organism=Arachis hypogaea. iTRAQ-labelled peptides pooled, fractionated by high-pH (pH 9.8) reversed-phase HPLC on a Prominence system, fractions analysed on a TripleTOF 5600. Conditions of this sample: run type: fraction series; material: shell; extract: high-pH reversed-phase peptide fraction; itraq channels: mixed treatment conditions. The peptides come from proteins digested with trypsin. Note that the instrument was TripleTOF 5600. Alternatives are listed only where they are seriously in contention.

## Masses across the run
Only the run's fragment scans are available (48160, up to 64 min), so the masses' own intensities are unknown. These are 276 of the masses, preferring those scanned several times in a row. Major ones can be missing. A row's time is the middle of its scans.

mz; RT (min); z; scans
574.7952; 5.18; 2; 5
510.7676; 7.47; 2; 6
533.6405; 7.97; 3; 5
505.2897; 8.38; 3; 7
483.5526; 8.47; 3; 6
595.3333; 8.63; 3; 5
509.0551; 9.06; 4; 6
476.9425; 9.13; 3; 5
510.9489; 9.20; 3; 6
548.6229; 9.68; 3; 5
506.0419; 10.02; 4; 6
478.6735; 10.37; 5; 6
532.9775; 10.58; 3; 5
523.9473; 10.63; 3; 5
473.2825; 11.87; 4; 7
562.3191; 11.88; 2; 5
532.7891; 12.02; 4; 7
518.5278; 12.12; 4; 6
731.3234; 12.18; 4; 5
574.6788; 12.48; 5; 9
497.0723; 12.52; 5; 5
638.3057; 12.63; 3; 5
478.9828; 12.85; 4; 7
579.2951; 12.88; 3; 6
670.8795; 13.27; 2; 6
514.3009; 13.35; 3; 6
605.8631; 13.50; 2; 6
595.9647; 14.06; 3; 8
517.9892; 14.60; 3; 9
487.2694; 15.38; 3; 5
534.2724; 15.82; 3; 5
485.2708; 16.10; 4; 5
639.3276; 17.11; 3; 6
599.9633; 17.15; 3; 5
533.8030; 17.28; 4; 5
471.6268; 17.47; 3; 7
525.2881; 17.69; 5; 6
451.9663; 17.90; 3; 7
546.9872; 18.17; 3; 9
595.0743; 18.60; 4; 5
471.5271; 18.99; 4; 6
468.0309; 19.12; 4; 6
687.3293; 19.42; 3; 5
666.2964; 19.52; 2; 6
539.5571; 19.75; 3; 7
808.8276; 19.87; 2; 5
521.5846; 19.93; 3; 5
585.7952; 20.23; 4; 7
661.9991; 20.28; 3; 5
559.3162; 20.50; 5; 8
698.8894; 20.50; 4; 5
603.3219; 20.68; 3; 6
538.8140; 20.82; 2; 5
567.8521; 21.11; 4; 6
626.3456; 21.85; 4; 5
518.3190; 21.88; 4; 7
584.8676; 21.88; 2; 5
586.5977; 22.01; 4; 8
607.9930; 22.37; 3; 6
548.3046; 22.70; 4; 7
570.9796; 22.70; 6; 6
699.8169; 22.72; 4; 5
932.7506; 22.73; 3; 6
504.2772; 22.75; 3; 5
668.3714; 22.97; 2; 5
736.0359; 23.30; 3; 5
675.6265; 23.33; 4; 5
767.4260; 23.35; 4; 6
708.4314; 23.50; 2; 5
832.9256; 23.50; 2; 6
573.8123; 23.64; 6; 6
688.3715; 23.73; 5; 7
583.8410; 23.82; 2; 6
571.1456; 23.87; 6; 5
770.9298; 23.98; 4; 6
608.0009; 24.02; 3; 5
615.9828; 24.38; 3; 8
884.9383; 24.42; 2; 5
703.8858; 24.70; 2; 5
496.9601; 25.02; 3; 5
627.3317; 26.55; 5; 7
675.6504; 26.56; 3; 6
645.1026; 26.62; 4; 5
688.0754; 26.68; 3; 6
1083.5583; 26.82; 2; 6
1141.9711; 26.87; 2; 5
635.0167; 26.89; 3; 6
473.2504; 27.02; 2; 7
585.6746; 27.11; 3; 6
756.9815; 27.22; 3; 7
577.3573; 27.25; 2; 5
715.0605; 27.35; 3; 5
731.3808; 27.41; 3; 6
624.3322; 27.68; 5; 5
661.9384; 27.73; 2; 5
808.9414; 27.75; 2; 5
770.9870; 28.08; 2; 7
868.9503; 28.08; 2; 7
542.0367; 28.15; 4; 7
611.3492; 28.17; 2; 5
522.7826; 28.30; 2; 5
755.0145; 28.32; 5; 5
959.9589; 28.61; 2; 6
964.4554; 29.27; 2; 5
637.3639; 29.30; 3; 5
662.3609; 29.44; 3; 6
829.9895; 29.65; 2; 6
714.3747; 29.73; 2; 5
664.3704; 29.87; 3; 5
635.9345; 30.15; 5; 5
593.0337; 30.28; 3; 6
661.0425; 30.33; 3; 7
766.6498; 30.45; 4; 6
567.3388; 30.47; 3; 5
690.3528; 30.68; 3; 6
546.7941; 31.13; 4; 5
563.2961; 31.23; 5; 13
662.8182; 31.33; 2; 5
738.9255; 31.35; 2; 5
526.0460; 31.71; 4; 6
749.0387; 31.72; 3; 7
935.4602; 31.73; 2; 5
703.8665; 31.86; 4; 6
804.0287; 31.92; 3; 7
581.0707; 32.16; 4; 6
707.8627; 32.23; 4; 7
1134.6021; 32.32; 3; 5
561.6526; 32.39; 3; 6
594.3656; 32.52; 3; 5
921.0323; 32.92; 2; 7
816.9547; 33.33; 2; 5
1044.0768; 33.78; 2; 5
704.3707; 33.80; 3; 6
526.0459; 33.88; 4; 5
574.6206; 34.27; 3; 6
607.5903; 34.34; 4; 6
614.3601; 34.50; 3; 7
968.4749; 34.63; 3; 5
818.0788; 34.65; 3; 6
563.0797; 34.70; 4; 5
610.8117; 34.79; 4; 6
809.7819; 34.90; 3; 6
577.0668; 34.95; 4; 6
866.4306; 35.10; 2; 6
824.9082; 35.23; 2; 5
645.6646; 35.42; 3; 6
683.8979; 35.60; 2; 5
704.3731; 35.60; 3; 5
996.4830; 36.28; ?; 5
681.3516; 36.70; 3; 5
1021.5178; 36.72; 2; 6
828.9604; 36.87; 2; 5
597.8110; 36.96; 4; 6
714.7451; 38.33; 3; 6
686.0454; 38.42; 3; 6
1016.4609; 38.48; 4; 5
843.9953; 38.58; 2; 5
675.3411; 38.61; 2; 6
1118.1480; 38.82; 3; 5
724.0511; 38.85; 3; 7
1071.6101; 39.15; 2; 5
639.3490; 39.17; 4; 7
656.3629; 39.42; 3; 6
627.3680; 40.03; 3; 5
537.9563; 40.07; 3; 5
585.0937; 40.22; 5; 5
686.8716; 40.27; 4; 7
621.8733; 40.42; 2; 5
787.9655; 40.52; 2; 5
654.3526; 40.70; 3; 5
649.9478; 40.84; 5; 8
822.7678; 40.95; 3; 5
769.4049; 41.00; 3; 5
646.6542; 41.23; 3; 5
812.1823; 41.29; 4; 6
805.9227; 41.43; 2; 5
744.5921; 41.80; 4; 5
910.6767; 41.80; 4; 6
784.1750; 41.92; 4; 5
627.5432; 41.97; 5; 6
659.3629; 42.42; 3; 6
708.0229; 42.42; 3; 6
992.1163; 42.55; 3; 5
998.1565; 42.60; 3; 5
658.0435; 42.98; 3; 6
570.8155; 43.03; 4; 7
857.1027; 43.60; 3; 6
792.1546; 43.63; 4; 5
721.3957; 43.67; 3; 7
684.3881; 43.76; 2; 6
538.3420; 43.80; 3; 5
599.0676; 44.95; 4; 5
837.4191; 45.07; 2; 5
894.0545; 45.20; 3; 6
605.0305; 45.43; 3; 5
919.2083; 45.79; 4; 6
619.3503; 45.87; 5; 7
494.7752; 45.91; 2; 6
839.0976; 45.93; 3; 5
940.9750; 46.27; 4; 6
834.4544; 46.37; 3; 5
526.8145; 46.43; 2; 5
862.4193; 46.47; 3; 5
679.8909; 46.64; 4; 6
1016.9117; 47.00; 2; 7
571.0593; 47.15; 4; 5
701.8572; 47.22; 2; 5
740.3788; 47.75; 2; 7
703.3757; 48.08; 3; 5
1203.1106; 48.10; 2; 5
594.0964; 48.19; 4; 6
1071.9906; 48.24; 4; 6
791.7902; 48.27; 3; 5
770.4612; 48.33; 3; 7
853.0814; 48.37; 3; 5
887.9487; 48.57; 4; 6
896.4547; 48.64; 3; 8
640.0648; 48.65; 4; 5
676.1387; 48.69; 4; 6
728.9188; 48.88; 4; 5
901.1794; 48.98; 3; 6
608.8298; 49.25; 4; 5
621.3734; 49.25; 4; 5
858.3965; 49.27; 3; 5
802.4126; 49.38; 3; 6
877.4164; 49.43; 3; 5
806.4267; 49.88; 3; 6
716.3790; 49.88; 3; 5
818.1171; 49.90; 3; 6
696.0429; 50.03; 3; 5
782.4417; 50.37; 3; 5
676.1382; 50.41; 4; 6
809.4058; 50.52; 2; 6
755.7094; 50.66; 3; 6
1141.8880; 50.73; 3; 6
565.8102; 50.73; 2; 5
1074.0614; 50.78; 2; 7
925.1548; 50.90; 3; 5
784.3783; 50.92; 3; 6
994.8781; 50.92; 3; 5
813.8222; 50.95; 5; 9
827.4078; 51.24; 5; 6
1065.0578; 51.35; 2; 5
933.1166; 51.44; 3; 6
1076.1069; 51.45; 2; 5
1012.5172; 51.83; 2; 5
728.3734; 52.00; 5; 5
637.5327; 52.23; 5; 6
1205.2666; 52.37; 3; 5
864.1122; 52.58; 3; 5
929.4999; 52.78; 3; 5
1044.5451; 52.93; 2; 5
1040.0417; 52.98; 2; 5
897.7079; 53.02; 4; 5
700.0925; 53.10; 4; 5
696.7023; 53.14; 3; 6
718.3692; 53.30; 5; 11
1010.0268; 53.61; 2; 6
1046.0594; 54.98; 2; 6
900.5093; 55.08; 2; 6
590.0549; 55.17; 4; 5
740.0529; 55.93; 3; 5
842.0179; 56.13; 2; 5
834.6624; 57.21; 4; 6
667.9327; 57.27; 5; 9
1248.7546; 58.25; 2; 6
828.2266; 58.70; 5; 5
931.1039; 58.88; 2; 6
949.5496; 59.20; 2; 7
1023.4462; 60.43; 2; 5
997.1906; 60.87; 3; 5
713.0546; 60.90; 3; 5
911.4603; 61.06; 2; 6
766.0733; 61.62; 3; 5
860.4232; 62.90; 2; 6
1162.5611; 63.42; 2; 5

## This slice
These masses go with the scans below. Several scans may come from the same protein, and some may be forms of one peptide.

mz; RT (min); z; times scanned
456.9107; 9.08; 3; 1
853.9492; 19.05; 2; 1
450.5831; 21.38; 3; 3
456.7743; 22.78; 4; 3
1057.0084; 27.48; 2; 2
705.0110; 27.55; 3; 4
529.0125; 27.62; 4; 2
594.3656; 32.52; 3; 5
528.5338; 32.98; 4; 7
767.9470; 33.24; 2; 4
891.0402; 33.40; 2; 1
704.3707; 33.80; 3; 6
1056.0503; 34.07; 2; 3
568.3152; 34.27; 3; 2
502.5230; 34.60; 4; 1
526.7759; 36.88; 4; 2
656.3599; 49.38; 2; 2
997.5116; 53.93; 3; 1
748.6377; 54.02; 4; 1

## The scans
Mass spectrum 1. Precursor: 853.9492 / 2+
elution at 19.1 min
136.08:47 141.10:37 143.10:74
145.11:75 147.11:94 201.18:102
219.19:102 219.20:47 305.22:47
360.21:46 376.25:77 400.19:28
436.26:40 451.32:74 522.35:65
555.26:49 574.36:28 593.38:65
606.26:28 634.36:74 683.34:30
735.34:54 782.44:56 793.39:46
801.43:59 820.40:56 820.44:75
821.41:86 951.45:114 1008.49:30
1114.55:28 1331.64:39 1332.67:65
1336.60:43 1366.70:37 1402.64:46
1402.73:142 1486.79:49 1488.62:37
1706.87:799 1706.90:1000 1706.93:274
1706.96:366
Matches:
  (+304.21)-ASGNWMYAAK(+304.21): very likely
Peak annotations: 136.08: Y immonium; 376.25: b1; 451.32: y1; 522.35: y2; 593.38: y3; 634.36: b4; 820.44: b5; 951.45: b6; 1114.55: b7

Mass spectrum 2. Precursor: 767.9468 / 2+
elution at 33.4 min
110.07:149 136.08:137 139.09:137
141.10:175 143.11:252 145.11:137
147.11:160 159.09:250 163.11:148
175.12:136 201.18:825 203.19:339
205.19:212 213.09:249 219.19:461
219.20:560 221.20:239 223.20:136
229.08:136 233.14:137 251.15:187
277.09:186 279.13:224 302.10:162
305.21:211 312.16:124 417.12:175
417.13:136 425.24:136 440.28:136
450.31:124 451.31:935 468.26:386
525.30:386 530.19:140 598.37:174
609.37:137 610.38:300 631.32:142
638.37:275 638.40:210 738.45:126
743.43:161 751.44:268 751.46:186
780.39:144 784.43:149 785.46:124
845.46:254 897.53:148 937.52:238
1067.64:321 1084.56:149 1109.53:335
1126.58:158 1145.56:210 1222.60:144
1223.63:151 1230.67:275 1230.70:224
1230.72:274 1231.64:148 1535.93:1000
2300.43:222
Matches:
  (+304.21)-YGLIGEFK(+304.21): near certain
Peak annotations: 136.08: Y immonium; 305.21: tag ion; 440.28: a1; 451.31: y1; 525.30: b2; 610.38: a3; 751.46: b4; 897.53: y5; 937.52: b6; 1067.64: y7

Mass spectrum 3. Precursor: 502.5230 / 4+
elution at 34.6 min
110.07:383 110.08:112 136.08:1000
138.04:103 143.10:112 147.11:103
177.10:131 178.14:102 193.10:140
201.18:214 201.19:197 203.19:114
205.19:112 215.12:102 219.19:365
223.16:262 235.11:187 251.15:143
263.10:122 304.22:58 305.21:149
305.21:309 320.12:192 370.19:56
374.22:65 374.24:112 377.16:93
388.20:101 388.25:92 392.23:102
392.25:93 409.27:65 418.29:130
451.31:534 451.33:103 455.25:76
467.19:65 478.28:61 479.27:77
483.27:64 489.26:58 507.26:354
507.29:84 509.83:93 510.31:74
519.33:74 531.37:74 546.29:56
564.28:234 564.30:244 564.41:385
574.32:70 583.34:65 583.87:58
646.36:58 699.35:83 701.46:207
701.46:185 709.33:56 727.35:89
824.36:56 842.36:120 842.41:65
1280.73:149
Matches:
  (+304.21)-SDGYDFGFLHIK(+304.21): near certain
Peak annotations: 110.07: H immonium; 136.08: Y immonium; 305.21: tag ion; 392.25: b1; 451.31: y1; 489.26: b2-H2O; 507.26: b2; 509.83: y6 2+; 546.29: b3-H2O; 564.30: b3; 564.41: y2; 583.34: y7 2+; 701.46: y3; 709.33: b4-H2O; 727.35: b4; 824.36: b5-H2O; 1280.73: y8

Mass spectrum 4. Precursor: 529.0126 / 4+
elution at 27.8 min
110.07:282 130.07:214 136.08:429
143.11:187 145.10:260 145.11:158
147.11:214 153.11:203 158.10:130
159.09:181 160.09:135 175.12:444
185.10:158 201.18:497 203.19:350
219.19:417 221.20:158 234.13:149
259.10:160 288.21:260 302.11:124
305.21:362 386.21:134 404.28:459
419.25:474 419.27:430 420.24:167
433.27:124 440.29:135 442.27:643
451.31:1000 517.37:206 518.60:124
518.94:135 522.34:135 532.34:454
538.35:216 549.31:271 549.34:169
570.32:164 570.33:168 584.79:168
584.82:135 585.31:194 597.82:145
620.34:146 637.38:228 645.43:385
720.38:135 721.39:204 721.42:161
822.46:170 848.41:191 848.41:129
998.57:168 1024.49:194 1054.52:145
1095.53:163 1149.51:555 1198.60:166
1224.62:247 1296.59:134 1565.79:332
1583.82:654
Matches:
  (+304.21)-HQYDWDAATTANFLR: near certain
Peak annotations: 136.08: Y immonium; 159.09: W immonium; 175.12: y1; 288.21: y2; 305.21: tag ion; 442.27: b1; 549.31: y4; 570.33: b2; 620.34: y5; 721.39: y6; 822.46: y7; 848.41: b4; 1149.51: b6

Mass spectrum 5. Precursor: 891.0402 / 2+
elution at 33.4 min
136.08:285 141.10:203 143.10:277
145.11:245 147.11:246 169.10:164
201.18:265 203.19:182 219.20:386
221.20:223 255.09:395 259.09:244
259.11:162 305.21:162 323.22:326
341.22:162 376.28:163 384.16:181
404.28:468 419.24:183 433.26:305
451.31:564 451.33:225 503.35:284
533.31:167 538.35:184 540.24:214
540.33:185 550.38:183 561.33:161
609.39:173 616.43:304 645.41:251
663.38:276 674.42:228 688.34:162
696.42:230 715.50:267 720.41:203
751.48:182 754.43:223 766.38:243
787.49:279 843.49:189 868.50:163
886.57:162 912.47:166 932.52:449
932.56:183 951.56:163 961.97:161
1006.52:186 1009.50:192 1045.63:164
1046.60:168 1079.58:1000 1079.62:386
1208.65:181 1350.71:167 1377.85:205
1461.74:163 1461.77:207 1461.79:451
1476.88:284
Matches:
  (+304.21)-VVLVDSLATQK(+304.21): very likely
Peak annotations: 305.21: tag ion; 376.28: a1; 404.28: b1; 451.31: y1; 503.35: b2; 616.43: b3; 663.38: y3-NH3; 715.50: b4; 951.56: y6; 1377.85: y10

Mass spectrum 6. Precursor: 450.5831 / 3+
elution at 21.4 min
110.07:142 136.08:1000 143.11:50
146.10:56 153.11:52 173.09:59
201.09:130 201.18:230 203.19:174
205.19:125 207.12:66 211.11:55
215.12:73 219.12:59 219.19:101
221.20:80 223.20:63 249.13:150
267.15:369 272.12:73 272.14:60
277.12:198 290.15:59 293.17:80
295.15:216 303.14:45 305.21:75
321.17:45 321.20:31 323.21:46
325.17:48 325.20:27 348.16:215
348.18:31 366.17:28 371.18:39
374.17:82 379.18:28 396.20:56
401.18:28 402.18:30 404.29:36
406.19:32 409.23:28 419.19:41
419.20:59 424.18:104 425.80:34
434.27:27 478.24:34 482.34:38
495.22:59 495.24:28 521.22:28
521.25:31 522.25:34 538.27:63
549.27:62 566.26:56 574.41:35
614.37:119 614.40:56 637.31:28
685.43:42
Matches:
  FFEAAVAYK(+304.21): toss-up
Peak annotations: 136.08: Y immonium; 267.15: a2; 295.15: b2; 424.18: b3; 495.22: b4; 538.27: a5; 566.26: b5; 614.37: y2; 685.43: y3

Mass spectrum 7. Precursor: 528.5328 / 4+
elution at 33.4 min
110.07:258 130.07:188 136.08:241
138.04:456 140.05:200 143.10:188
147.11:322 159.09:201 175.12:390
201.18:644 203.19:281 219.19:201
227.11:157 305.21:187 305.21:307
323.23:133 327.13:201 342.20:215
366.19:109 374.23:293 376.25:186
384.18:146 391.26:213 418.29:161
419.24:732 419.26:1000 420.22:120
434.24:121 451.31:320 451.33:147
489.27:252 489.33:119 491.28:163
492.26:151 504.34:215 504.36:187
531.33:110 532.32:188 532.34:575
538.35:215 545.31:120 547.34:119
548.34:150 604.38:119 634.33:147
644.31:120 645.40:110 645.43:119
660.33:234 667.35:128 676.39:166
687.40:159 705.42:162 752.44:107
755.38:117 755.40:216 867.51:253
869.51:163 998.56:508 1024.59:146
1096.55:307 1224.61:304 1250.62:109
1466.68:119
Matches:
  (+304.21)-IWTVHPDNIADQLER: very likely
Peak annotations: 110.07: H immonium; 159.09: W immonium; 175.12: y1; 305.21: tag ion; 366.19: y6 2+; 418.29: b1; 545.31: y4; 604.38: b2; 634.33: b8 2+; 660.33: y5; 687.40: b3-H2O; 705.42: b3; 1250.62: b8-NH3

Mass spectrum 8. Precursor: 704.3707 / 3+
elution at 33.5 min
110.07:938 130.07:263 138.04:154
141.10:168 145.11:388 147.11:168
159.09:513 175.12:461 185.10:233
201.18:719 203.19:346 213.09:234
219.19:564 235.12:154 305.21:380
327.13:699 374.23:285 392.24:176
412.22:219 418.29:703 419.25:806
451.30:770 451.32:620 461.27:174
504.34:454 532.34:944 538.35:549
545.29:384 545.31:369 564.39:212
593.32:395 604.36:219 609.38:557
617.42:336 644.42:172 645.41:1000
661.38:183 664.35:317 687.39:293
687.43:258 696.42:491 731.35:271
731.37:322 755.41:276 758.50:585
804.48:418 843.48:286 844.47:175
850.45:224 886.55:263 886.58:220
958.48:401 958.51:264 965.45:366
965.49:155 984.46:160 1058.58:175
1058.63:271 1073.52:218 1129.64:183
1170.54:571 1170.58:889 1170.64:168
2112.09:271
The same neutral mass as scan 7, in a different charge state and at about the same time. Recurring here: that scan's b1, y1 and y4.
Matches:
  (+304.21)-IWTVHPDNIADQLER: near certain
Peak annotations: 110.07: H immonium; 159.09: W immonium; 175.12: y1; 305.21: tag ion; 327.13: int. PDN; 418.29: b1; 545.31: y4; 687.43: b3-H2O; 731.37: y6; 804.48: b4; 844.47: y7; 958.51: y8; 1073.52: y9; 1170.58: y10

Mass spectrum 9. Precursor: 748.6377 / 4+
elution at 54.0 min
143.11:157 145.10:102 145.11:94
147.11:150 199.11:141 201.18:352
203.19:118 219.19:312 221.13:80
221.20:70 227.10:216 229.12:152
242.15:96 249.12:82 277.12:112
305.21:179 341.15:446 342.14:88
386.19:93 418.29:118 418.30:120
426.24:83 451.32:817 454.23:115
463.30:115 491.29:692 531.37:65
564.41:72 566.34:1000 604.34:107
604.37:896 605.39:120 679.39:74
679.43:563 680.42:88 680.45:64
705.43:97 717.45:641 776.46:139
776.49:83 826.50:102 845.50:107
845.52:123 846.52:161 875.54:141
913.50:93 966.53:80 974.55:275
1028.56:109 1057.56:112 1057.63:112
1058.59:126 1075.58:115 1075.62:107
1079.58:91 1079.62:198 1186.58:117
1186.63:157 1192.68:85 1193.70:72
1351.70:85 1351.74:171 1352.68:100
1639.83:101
Matches:
  (+304.21)-WLLQETFEPENLGTDSFLDK(+304.21) isolated at M+1: very likely
Peak annotations: 227.10: int. EP; 229.12: int. LD; 242.15: int. LQ; 249.12: int. TF; 277.12: int. FE; 305.21: tag ion; 451.32: y1; 463.30: a1; 491.29: b1; 566.34: y2; 604.37: b2; 679.43: y3; 717.45: b3; 826.50: y4; 845.52: b4; 974.55: b5; 1028.56: y6; 1058.59: b6-NH3; 1075.62: b6; 1186.63: y8; 1351.74: b8; 1639.83: y12

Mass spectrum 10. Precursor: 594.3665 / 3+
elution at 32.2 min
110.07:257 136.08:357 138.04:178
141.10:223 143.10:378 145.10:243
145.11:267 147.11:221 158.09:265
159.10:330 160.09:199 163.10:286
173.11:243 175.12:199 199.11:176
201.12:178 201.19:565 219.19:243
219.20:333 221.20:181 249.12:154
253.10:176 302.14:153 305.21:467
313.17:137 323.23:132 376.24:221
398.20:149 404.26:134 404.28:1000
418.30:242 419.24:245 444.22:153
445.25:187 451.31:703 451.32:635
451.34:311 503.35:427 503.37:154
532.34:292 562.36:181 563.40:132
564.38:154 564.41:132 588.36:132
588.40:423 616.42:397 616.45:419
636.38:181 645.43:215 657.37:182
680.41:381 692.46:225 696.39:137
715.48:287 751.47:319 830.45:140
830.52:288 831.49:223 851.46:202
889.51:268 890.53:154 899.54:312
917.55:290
The same neutral mass as scan 5, at another charge. Shared peaks include that scan's b1, b2 and y1.
Matches:
  (+304.21)-VVLVDSLATQK(+304.21): near certain
Peak annotations: 376.24: y4 2+; 404.28: b1; 451.32: y1; 503.35: b2; 562.36: y2-NH3; 588.36: precursor-H2O 3+; 616.45: b3; 680.41: y3; 751.47: y4; 830.52: b5; 899.54: b6-H2O; 917.55: b6

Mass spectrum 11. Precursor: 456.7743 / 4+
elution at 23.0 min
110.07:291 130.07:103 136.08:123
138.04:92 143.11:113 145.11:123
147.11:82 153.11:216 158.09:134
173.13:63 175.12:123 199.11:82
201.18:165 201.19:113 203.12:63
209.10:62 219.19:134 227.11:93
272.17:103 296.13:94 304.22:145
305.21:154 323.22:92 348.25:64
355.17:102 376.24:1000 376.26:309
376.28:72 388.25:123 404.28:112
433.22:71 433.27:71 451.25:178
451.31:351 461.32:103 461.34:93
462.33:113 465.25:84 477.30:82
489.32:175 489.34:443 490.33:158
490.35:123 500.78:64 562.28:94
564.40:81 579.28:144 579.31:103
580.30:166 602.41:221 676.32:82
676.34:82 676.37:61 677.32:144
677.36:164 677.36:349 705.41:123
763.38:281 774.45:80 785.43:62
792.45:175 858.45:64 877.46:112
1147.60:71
Matches:
  (+304.21)-TAIDSHAFLLK(+304.21): very likely
Peak annotations: 110.07: H immonium; 451.31: y1; 465.25: b6 2+; 477.30: b2; 500.78: b7 2+; 564.40: y2; 705.41: b4; 792.45: b5; 1147.60: b8

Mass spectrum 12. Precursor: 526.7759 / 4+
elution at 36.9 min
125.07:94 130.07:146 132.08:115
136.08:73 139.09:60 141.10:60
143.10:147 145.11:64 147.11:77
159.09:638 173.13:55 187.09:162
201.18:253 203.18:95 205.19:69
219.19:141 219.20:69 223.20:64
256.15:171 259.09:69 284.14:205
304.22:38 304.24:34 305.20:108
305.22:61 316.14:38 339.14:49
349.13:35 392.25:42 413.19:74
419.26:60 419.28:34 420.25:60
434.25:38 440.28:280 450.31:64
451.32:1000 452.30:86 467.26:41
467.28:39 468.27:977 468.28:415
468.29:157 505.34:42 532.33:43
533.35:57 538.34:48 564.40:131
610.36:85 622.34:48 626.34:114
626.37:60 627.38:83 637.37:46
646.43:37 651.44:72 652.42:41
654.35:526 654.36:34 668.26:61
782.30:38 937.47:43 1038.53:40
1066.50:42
Matches:
  (+304.21)-YWPWEDGTNSLK(+304.21): near certain
Peak annotations: 159.09: W immonium; 440.28: a1; 451.32: y1; 468.28: b1; 564.40: y2; 626.37: a2; 651.44: y3; 654.36: b2; 937.47: b4

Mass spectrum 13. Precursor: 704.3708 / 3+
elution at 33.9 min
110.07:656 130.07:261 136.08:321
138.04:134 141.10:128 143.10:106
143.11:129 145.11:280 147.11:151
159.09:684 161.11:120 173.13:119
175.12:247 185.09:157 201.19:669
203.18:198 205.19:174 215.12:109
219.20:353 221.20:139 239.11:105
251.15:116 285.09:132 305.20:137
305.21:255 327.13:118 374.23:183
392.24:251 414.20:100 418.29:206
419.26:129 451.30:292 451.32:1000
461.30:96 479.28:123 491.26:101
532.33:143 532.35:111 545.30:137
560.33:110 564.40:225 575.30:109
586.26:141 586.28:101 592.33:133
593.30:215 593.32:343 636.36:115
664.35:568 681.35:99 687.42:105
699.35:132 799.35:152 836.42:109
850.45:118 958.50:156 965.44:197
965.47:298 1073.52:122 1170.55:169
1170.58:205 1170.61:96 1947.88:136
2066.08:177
Same precursor as scan 8 and at about the same time. Recurring here: that scan's b1, y1, y4, y8, y9 and y10.
Matches:
  (+304.21)-IWTVHPDNIADQLER: very likely
Peak annotations: 110.07: H immonium; 159.09: W immonium; 175.12: y1; 305.21: tag ion; 418.29: b1; 545.30: y4; 687.42: b3-H2O; 958.50: y8; 1073.52: y9; 1170.58: y10

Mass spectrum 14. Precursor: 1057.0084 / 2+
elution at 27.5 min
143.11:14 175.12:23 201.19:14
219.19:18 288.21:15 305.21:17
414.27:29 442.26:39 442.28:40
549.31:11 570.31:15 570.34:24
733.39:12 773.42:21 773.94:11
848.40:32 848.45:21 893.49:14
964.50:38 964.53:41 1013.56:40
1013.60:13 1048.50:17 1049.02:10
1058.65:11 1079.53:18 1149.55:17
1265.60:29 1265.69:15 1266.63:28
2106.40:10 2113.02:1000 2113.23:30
The same neutral mass as scan 4, in a different charge state and at about the same time. The peaks in common include scan 4's b1, b2, y1 and y2.
Matches:
  (+304.21)-HQYDWDAATTANFLR: near certain
Peak annotations: 175.12: y1; 288.21: y2; 414.27: a1; 442.28: b1; 570.34: b2; 733.39: b3; 893.49: y8; 964.53: y9; 1149.55: b6

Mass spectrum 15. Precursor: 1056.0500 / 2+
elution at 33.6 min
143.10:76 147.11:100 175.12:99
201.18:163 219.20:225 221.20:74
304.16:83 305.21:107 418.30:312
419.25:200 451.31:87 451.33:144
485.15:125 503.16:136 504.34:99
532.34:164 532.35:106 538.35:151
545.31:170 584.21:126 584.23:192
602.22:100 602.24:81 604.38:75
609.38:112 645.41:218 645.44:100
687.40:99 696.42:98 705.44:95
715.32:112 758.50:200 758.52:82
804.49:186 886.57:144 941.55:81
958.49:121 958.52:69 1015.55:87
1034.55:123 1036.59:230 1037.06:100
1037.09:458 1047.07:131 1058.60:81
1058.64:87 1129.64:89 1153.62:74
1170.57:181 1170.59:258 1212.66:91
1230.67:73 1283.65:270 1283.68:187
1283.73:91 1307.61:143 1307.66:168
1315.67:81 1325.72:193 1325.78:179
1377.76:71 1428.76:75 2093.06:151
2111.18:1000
Same neutral mass as scan 8, in a different charge state and at about the same time. Recurring here: that scan's b1, b4, y4, y8 and y10.
Matches:
  (+304.21)-IWTVHPDNIADQLER: near certain
Peak annotations: 304.16: y2; 305.21: tag ion; 418.30: b1; 545.31: y4; 604.38: b2; 687.40: b3-H2O; 804.49: b4; 941.55: b5; 958.49: y8; 1047.07: precursor-H2O 2+; 1153.62: b7; 1170.57: y10; 1307.61: y11

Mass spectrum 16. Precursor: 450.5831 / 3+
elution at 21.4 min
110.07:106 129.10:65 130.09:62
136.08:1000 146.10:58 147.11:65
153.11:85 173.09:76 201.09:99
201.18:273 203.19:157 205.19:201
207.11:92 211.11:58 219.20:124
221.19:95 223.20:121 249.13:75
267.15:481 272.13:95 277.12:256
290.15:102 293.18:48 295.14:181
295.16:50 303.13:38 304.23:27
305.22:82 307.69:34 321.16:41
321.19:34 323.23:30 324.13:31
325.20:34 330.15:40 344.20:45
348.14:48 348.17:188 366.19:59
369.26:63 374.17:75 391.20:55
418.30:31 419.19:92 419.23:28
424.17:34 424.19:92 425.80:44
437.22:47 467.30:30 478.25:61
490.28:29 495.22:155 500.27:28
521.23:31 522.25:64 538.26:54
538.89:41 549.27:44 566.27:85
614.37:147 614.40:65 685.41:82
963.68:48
Matches:
  FFEAAVAYK(+304.21): very likely
Peak annotations: 136.08: Y immonium; 267.15: a2; 272.13: int. EAA; 295.14: b2; 305.22: tag ion; 307.69: y2 2+; 424.19: b3; 495.22: b4; 538.26: a5; 566.27: b5; 614.37: y2; 685.41: y3

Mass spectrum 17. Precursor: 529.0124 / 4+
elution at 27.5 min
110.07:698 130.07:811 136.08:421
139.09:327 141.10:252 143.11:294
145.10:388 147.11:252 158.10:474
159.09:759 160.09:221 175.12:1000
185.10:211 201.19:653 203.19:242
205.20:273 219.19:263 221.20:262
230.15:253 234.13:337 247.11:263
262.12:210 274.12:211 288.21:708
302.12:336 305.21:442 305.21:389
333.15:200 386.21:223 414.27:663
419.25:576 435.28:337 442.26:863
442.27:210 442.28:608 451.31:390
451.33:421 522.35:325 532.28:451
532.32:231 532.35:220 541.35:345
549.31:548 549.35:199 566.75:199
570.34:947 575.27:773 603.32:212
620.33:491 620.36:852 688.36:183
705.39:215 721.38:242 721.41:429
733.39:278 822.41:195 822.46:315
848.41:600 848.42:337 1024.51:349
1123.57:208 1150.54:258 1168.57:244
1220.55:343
The same precursor as scan 4 and at about the same time. The peaks in common include scan 4's b1, b2, b4, y1, y2, y4, y5 and y7.
Matches:
  (+304.21)-HQYDWDAATTANFLR: near certain
Peak annotations: 110.07: H immonium; 136.08: Y immonium; 158.10: y1-NH3; 159.09: W immonium; 160.09: W immonium isotope; 175.12: y1; 234.13: int. NF-CO; 262.12: int. NF; 274.12: int. DW-CO; 288.21: y2; 302.12: int. DW; 414.27: a1; 435.28: y3; 442.27: b1; 532.28: y4-NH3; 549.31: y4; 566.75: b6-NH3 2+; 570.34: b2; 575.27: b6 2+; 603.32: y5-NH3; 620.36: y5; 705.39: a3; 721.41: y6; 733.39: b3; 822.46: y7; 848.42: b4; 1220.55: b7

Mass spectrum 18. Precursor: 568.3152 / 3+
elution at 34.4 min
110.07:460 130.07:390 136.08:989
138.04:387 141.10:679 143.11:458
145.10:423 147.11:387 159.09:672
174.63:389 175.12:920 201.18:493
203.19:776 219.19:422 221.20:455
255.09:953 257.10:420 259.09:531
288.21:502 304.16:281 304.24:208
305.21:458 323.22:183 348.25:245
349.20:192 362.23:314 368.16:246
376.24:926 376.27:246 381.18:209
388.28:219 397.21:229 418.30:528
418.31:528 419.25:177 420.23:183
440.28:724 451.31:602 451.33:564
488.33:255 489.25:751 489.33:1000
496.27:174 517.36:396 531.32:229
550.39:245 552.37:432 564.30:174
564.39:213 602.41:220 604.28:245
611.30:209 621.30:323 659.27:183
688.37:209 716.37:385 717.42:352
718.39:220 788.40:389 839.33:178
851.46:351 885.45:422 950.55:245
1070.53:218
Matches:
  (+304.21)-ALIDTPALDWQR: near certain
Peak annotations: 159.09: W immonium; 175.12: y1; 305.21: tag ion; 348.25: a1; 376.24: b1; 489.25: y3; 489.33: b2; 602.41: b3; 604.28: y4; 717.42: b4; 788.40: y6; 885.45: y7

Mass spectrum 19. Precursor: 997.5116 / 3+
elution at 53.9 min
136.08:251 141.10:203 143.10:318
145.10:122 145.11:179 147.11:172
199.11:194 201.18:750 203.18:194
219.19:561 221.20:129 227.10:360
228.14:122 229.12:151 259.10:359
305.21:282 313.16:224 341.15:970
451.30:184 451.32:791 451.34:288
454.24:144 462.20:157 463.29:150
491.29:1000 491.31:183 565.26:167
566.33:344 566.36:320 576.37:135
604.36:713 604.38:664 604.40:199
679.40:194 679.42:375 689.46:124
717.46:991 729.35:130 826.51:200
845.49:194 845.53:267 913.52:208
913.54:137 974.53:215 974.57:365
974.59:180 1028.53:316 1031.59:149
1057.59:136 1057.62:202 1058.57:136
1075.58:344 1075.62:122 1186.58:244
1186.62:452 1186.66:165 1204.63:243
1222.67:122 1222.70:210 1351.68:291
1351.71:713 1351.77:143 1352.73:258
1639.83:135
Matches:
  (+304.21)-WLLQETFEPENLGTDSFLDK(+304.21): near certain
Peak annotations: 305.21: tag ion; 341.15: int. PEN; 451.32: y1; 463.29: a1; 491.29: b1; 566.33: y2; 604.38: b2; 679.42: y3; 689.46: a3; 717.46: b3; 826.51: y4; 845.53: b4; 913.52: y5; 974.57: b5; 1057.59: b6-H2O; 1058.57: b6-NH3; 1075.62: b6; 1186.62: y8; 1222.67: b7; 1351.71: b8; 1639.83: y12

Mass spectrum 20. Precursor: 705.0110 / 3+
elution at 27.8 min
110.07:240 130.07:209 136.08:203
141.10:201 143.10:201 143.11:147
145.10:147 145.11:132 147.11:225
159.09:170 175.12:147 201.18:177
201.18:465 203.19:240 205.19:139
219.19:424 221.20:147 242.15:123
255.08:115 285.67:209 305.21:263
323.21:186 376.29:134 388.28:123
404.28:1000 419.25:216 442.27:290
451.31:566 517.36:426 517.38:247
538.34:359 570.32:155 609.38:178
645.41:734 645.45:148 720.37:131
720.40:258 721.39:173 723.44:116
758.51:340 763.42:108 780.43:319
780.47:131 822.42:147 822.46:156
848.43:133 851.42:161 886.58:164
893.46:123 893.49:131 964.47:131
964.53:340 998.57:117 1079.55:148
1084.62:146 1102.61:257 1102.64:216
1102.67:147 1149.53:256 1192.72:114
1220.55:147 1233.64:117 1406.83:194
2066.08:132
Same neutral mass as scan 14, in a different charge state and at about the same time. The peaks in common include scan 14's b1, b2, b6, y1, y8 and y9.
Matches:
  (+304.21)-HQYDWDAATTANFLR: near certain
Peak annotations: 136.08: Y immonium; 159.09: W immonium; 175.12: y1; 285.67: b2 2+; 305.21: tag ion; 442.27: b1; 570.32: b2; 721.39: y6; 822.46: y7; 848.43: b4; 893.49: y8; 964.53: y9; 1079.55: y10; 1149.53: b6; 1220.55: b7

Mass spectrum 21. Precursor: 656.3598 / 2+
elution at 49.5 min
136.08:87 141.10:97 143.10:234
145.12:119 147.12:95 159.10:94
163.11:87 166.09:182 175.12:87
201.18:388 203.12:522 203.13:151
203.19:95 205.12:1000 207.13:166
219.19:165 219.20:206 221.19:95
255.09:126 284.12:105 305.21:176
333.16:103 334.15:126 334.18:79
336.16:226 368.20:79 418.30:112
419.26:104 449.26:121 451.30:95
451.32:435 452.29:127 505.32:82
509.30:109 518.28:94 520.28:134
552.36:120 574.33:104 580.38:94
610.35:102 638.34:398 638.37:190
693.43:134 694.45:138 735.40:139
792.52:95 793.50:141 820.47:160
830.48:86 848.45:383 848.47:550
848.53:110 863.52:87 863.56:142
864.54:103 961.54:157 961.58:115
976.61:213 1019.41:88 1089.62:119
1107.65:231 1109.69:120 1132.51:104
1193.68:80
Matches:
  (+304.21)-FGEPLIQGF: near certain
Peak annotations: 305.21: tag ion; 452.29: b1; 509.30: b2; 610.35: a3; 638.34: b3; 735.40: b4; 830.48: b5-H2O; 848.47: b5; 961.58: b6; 1089.62: b7

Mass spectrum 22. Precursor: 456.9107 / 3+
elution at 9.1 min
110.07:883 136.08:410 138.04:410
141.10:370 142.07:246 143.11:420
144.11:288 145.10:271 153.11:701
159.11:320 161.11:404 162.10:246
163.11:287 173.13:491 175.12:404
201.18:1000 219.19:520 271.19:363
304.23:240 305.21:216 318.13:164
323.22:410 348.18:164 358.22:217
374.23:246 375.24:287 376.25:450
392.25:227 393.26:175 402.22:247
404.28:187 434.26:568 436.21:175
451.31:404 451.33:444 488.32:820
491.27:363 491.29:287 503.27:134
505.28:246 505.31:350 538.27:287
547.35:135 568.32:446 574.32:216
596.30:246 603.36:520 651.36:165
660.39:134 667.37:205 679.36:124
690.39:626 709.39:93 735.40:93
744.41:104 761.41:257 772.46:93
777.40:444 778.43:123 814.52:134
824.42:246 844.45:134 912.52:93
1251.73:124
Matches:
  (+304.21)-EGTSSDLSIR: near certain
Peak annotations: 175.12: y1; 305.21: tag ion; 375.24: y3; 434.26: b1; 488.32: y4; 491.29: b2; 574.32: b3-H2O; 603.36: y5; 679.36: b4; 690.39: y6; 777.40: y7

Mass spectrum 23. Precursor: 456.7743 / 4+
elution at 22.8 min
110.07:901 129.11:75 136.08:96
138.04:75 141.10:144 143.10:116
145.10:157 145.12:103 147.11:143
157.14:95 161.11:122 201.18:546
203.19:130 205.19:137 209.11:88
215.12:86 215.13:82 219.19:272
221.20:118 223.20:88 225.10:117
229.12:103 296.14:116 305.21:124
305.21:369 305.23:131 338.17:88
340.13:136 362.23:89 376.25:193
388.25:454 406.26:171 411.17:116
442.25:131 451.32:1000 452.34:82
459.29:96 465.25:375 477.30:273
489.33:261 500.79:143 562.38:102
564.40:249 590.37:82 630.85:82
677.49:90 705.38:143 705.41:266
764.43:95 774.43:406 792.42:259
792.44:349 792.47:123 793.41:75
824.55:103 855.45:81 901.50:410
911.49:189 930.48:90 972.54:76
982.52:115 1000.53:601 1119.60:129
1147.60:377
Same precursor as scan 11 and at about the same time. Recurring here: that scan's b2, b4, b5, b6 2+, b8, y1 and y2.
Matches:
  (+304.21)-TAIDSHAFLLK(+304.21): near certain
Peak annotations: 110.07: H immonium; 229.12: int. ID; 305.21: tag ion; 406.26: b1; 451.32: y1; 459.29: b2-H2O; 465.25: b6 2+; 477.30: b2; 562.38: a3; 564.40: y2; 590.37: b3; 630.85: b9 2+; 677.49: y3; 705.41: b4; 774.43: b5-H2O; 792.44: b5; 824.55: y4; 911.49: b6-H2O; 972.54: a7; 982.52: b7-H2O; 1000.53: b7; 1147.60: b8

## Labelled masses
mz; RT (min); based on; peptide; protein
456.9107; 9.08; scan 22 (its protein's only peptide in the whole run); (+304.21)-EGTSSDLSIR; Ubiquitin-like domain-containing protein (A0A444YG33) (rests on one peptide)
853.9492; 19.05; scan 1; (+304.21)-ASGNWMYAAK(+304.21); phosphoribosylformylglycinamidine synthase (A0A445BYL8)
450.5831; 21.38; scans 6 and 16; FFEAAVAYK(+304.21); Xylose isomerase (A0A445A0D9)
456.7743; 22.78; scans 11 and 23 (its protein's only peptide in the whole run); (+304.21)-TAIDSHAFLLK(+304.21); Carboxypeptidase (A0A444XDS2) (rests on one peptide)
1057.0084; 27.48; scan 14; (+304.21)-HQYDWDAATTANFLR; Xylose isomerase (A0A445A0D9)
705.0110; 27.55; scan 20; (+304.21)-HQYDWDAATTANFLR; Xylose isomerase (A0A445A0D9)
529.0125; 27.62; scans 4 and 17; (+304.21)-HQYDWDAATTANFLR; Xylose isomerase (A0A445A0D9)
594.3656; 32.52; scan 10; (+304.21)-VVLVDSLATQK(+304.21); phosphoribosylformylglycinamidine synthase (A0A445BYL8)
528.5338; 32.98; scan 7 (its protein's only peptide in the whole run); (+304.21)-IWTVHPDNIADQLER; Phospholipase A-2-activating protein (A0A445A8S8) (rests on one peptide)
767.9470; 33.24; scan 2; (+304.21)-YGLIGEFK(+304.21); Xylose isomerase (A0A445A0D9)
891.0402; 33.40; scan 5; (+304.21)-VVLVDSLATQK(+304.21); phosphoribosylformylglycinamidine synthase (A0A445BYL8)
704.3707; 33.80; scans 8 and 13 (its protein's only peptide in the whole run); (+304.21)-IWTVHPDNIADQLER; Phospholipase A-2-activating protein (A0A445A8S8) (rests on one peptide)
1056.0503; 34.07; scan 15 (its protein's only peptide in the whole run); (+304.21)-IWTVHPDNIADQLER; Phospholipase A-2-activating protein (A0A445A8S8) (rests on one peptide)
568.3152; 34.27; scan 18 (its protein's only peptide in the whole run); (+304.21)-ALIDTPALDWQR; DWNN domain-containing protein (A0A445AFP9) (rests on one peptide)
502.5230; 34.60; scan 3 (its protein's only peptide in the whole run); (+304.21)-SDGYDFGFLHIK(+304.21); Metalloenzyme domain-containing protein (A0A445DAY3) (rests on one peptide)
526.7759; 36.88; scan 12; (+304.21)-YWPWEDGTNSLK(+304.21); Xylose isomerase (A0A445A0D9)
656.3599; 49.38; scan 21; (+304.21)-FGEPLIQGF; phosphoribosylformylglycinamidine synthase (A0A445BYL8)
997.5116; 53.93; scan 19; (+304.21)-WLLQETFEPENLGTDSFLDK(+304.21); phosphoribosylformylglycinamidine synthase (A0A445BYL8)
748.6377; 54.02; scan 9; (+304.21)-WLLQETFEPENLGTDSFLDK(+304.21) isolated at M+1; phosphoribosylformylglycinamidine synthase (A0A445BYL8)

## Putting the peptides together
- Scans 1, 5, 9, 10, 19 and 21: 4 peptides of phosphoribosylformylglycinamidine synthase (Ahy_A08g040231, A0A445BYL8). These scans cover residues 185-204, 522-530, 723-733 and 885-894 of its 1448 residues.
- Scans 2, 4, 12, 14, 16, 17 and 20: 4 peptides of Xylose isomerase (Ahy_B03g064806, A0A445A0D9). These scans cover residues 106-117, 277-285, 306-320 and 322-329 of its 501 residues. Scan 6 may belong here too.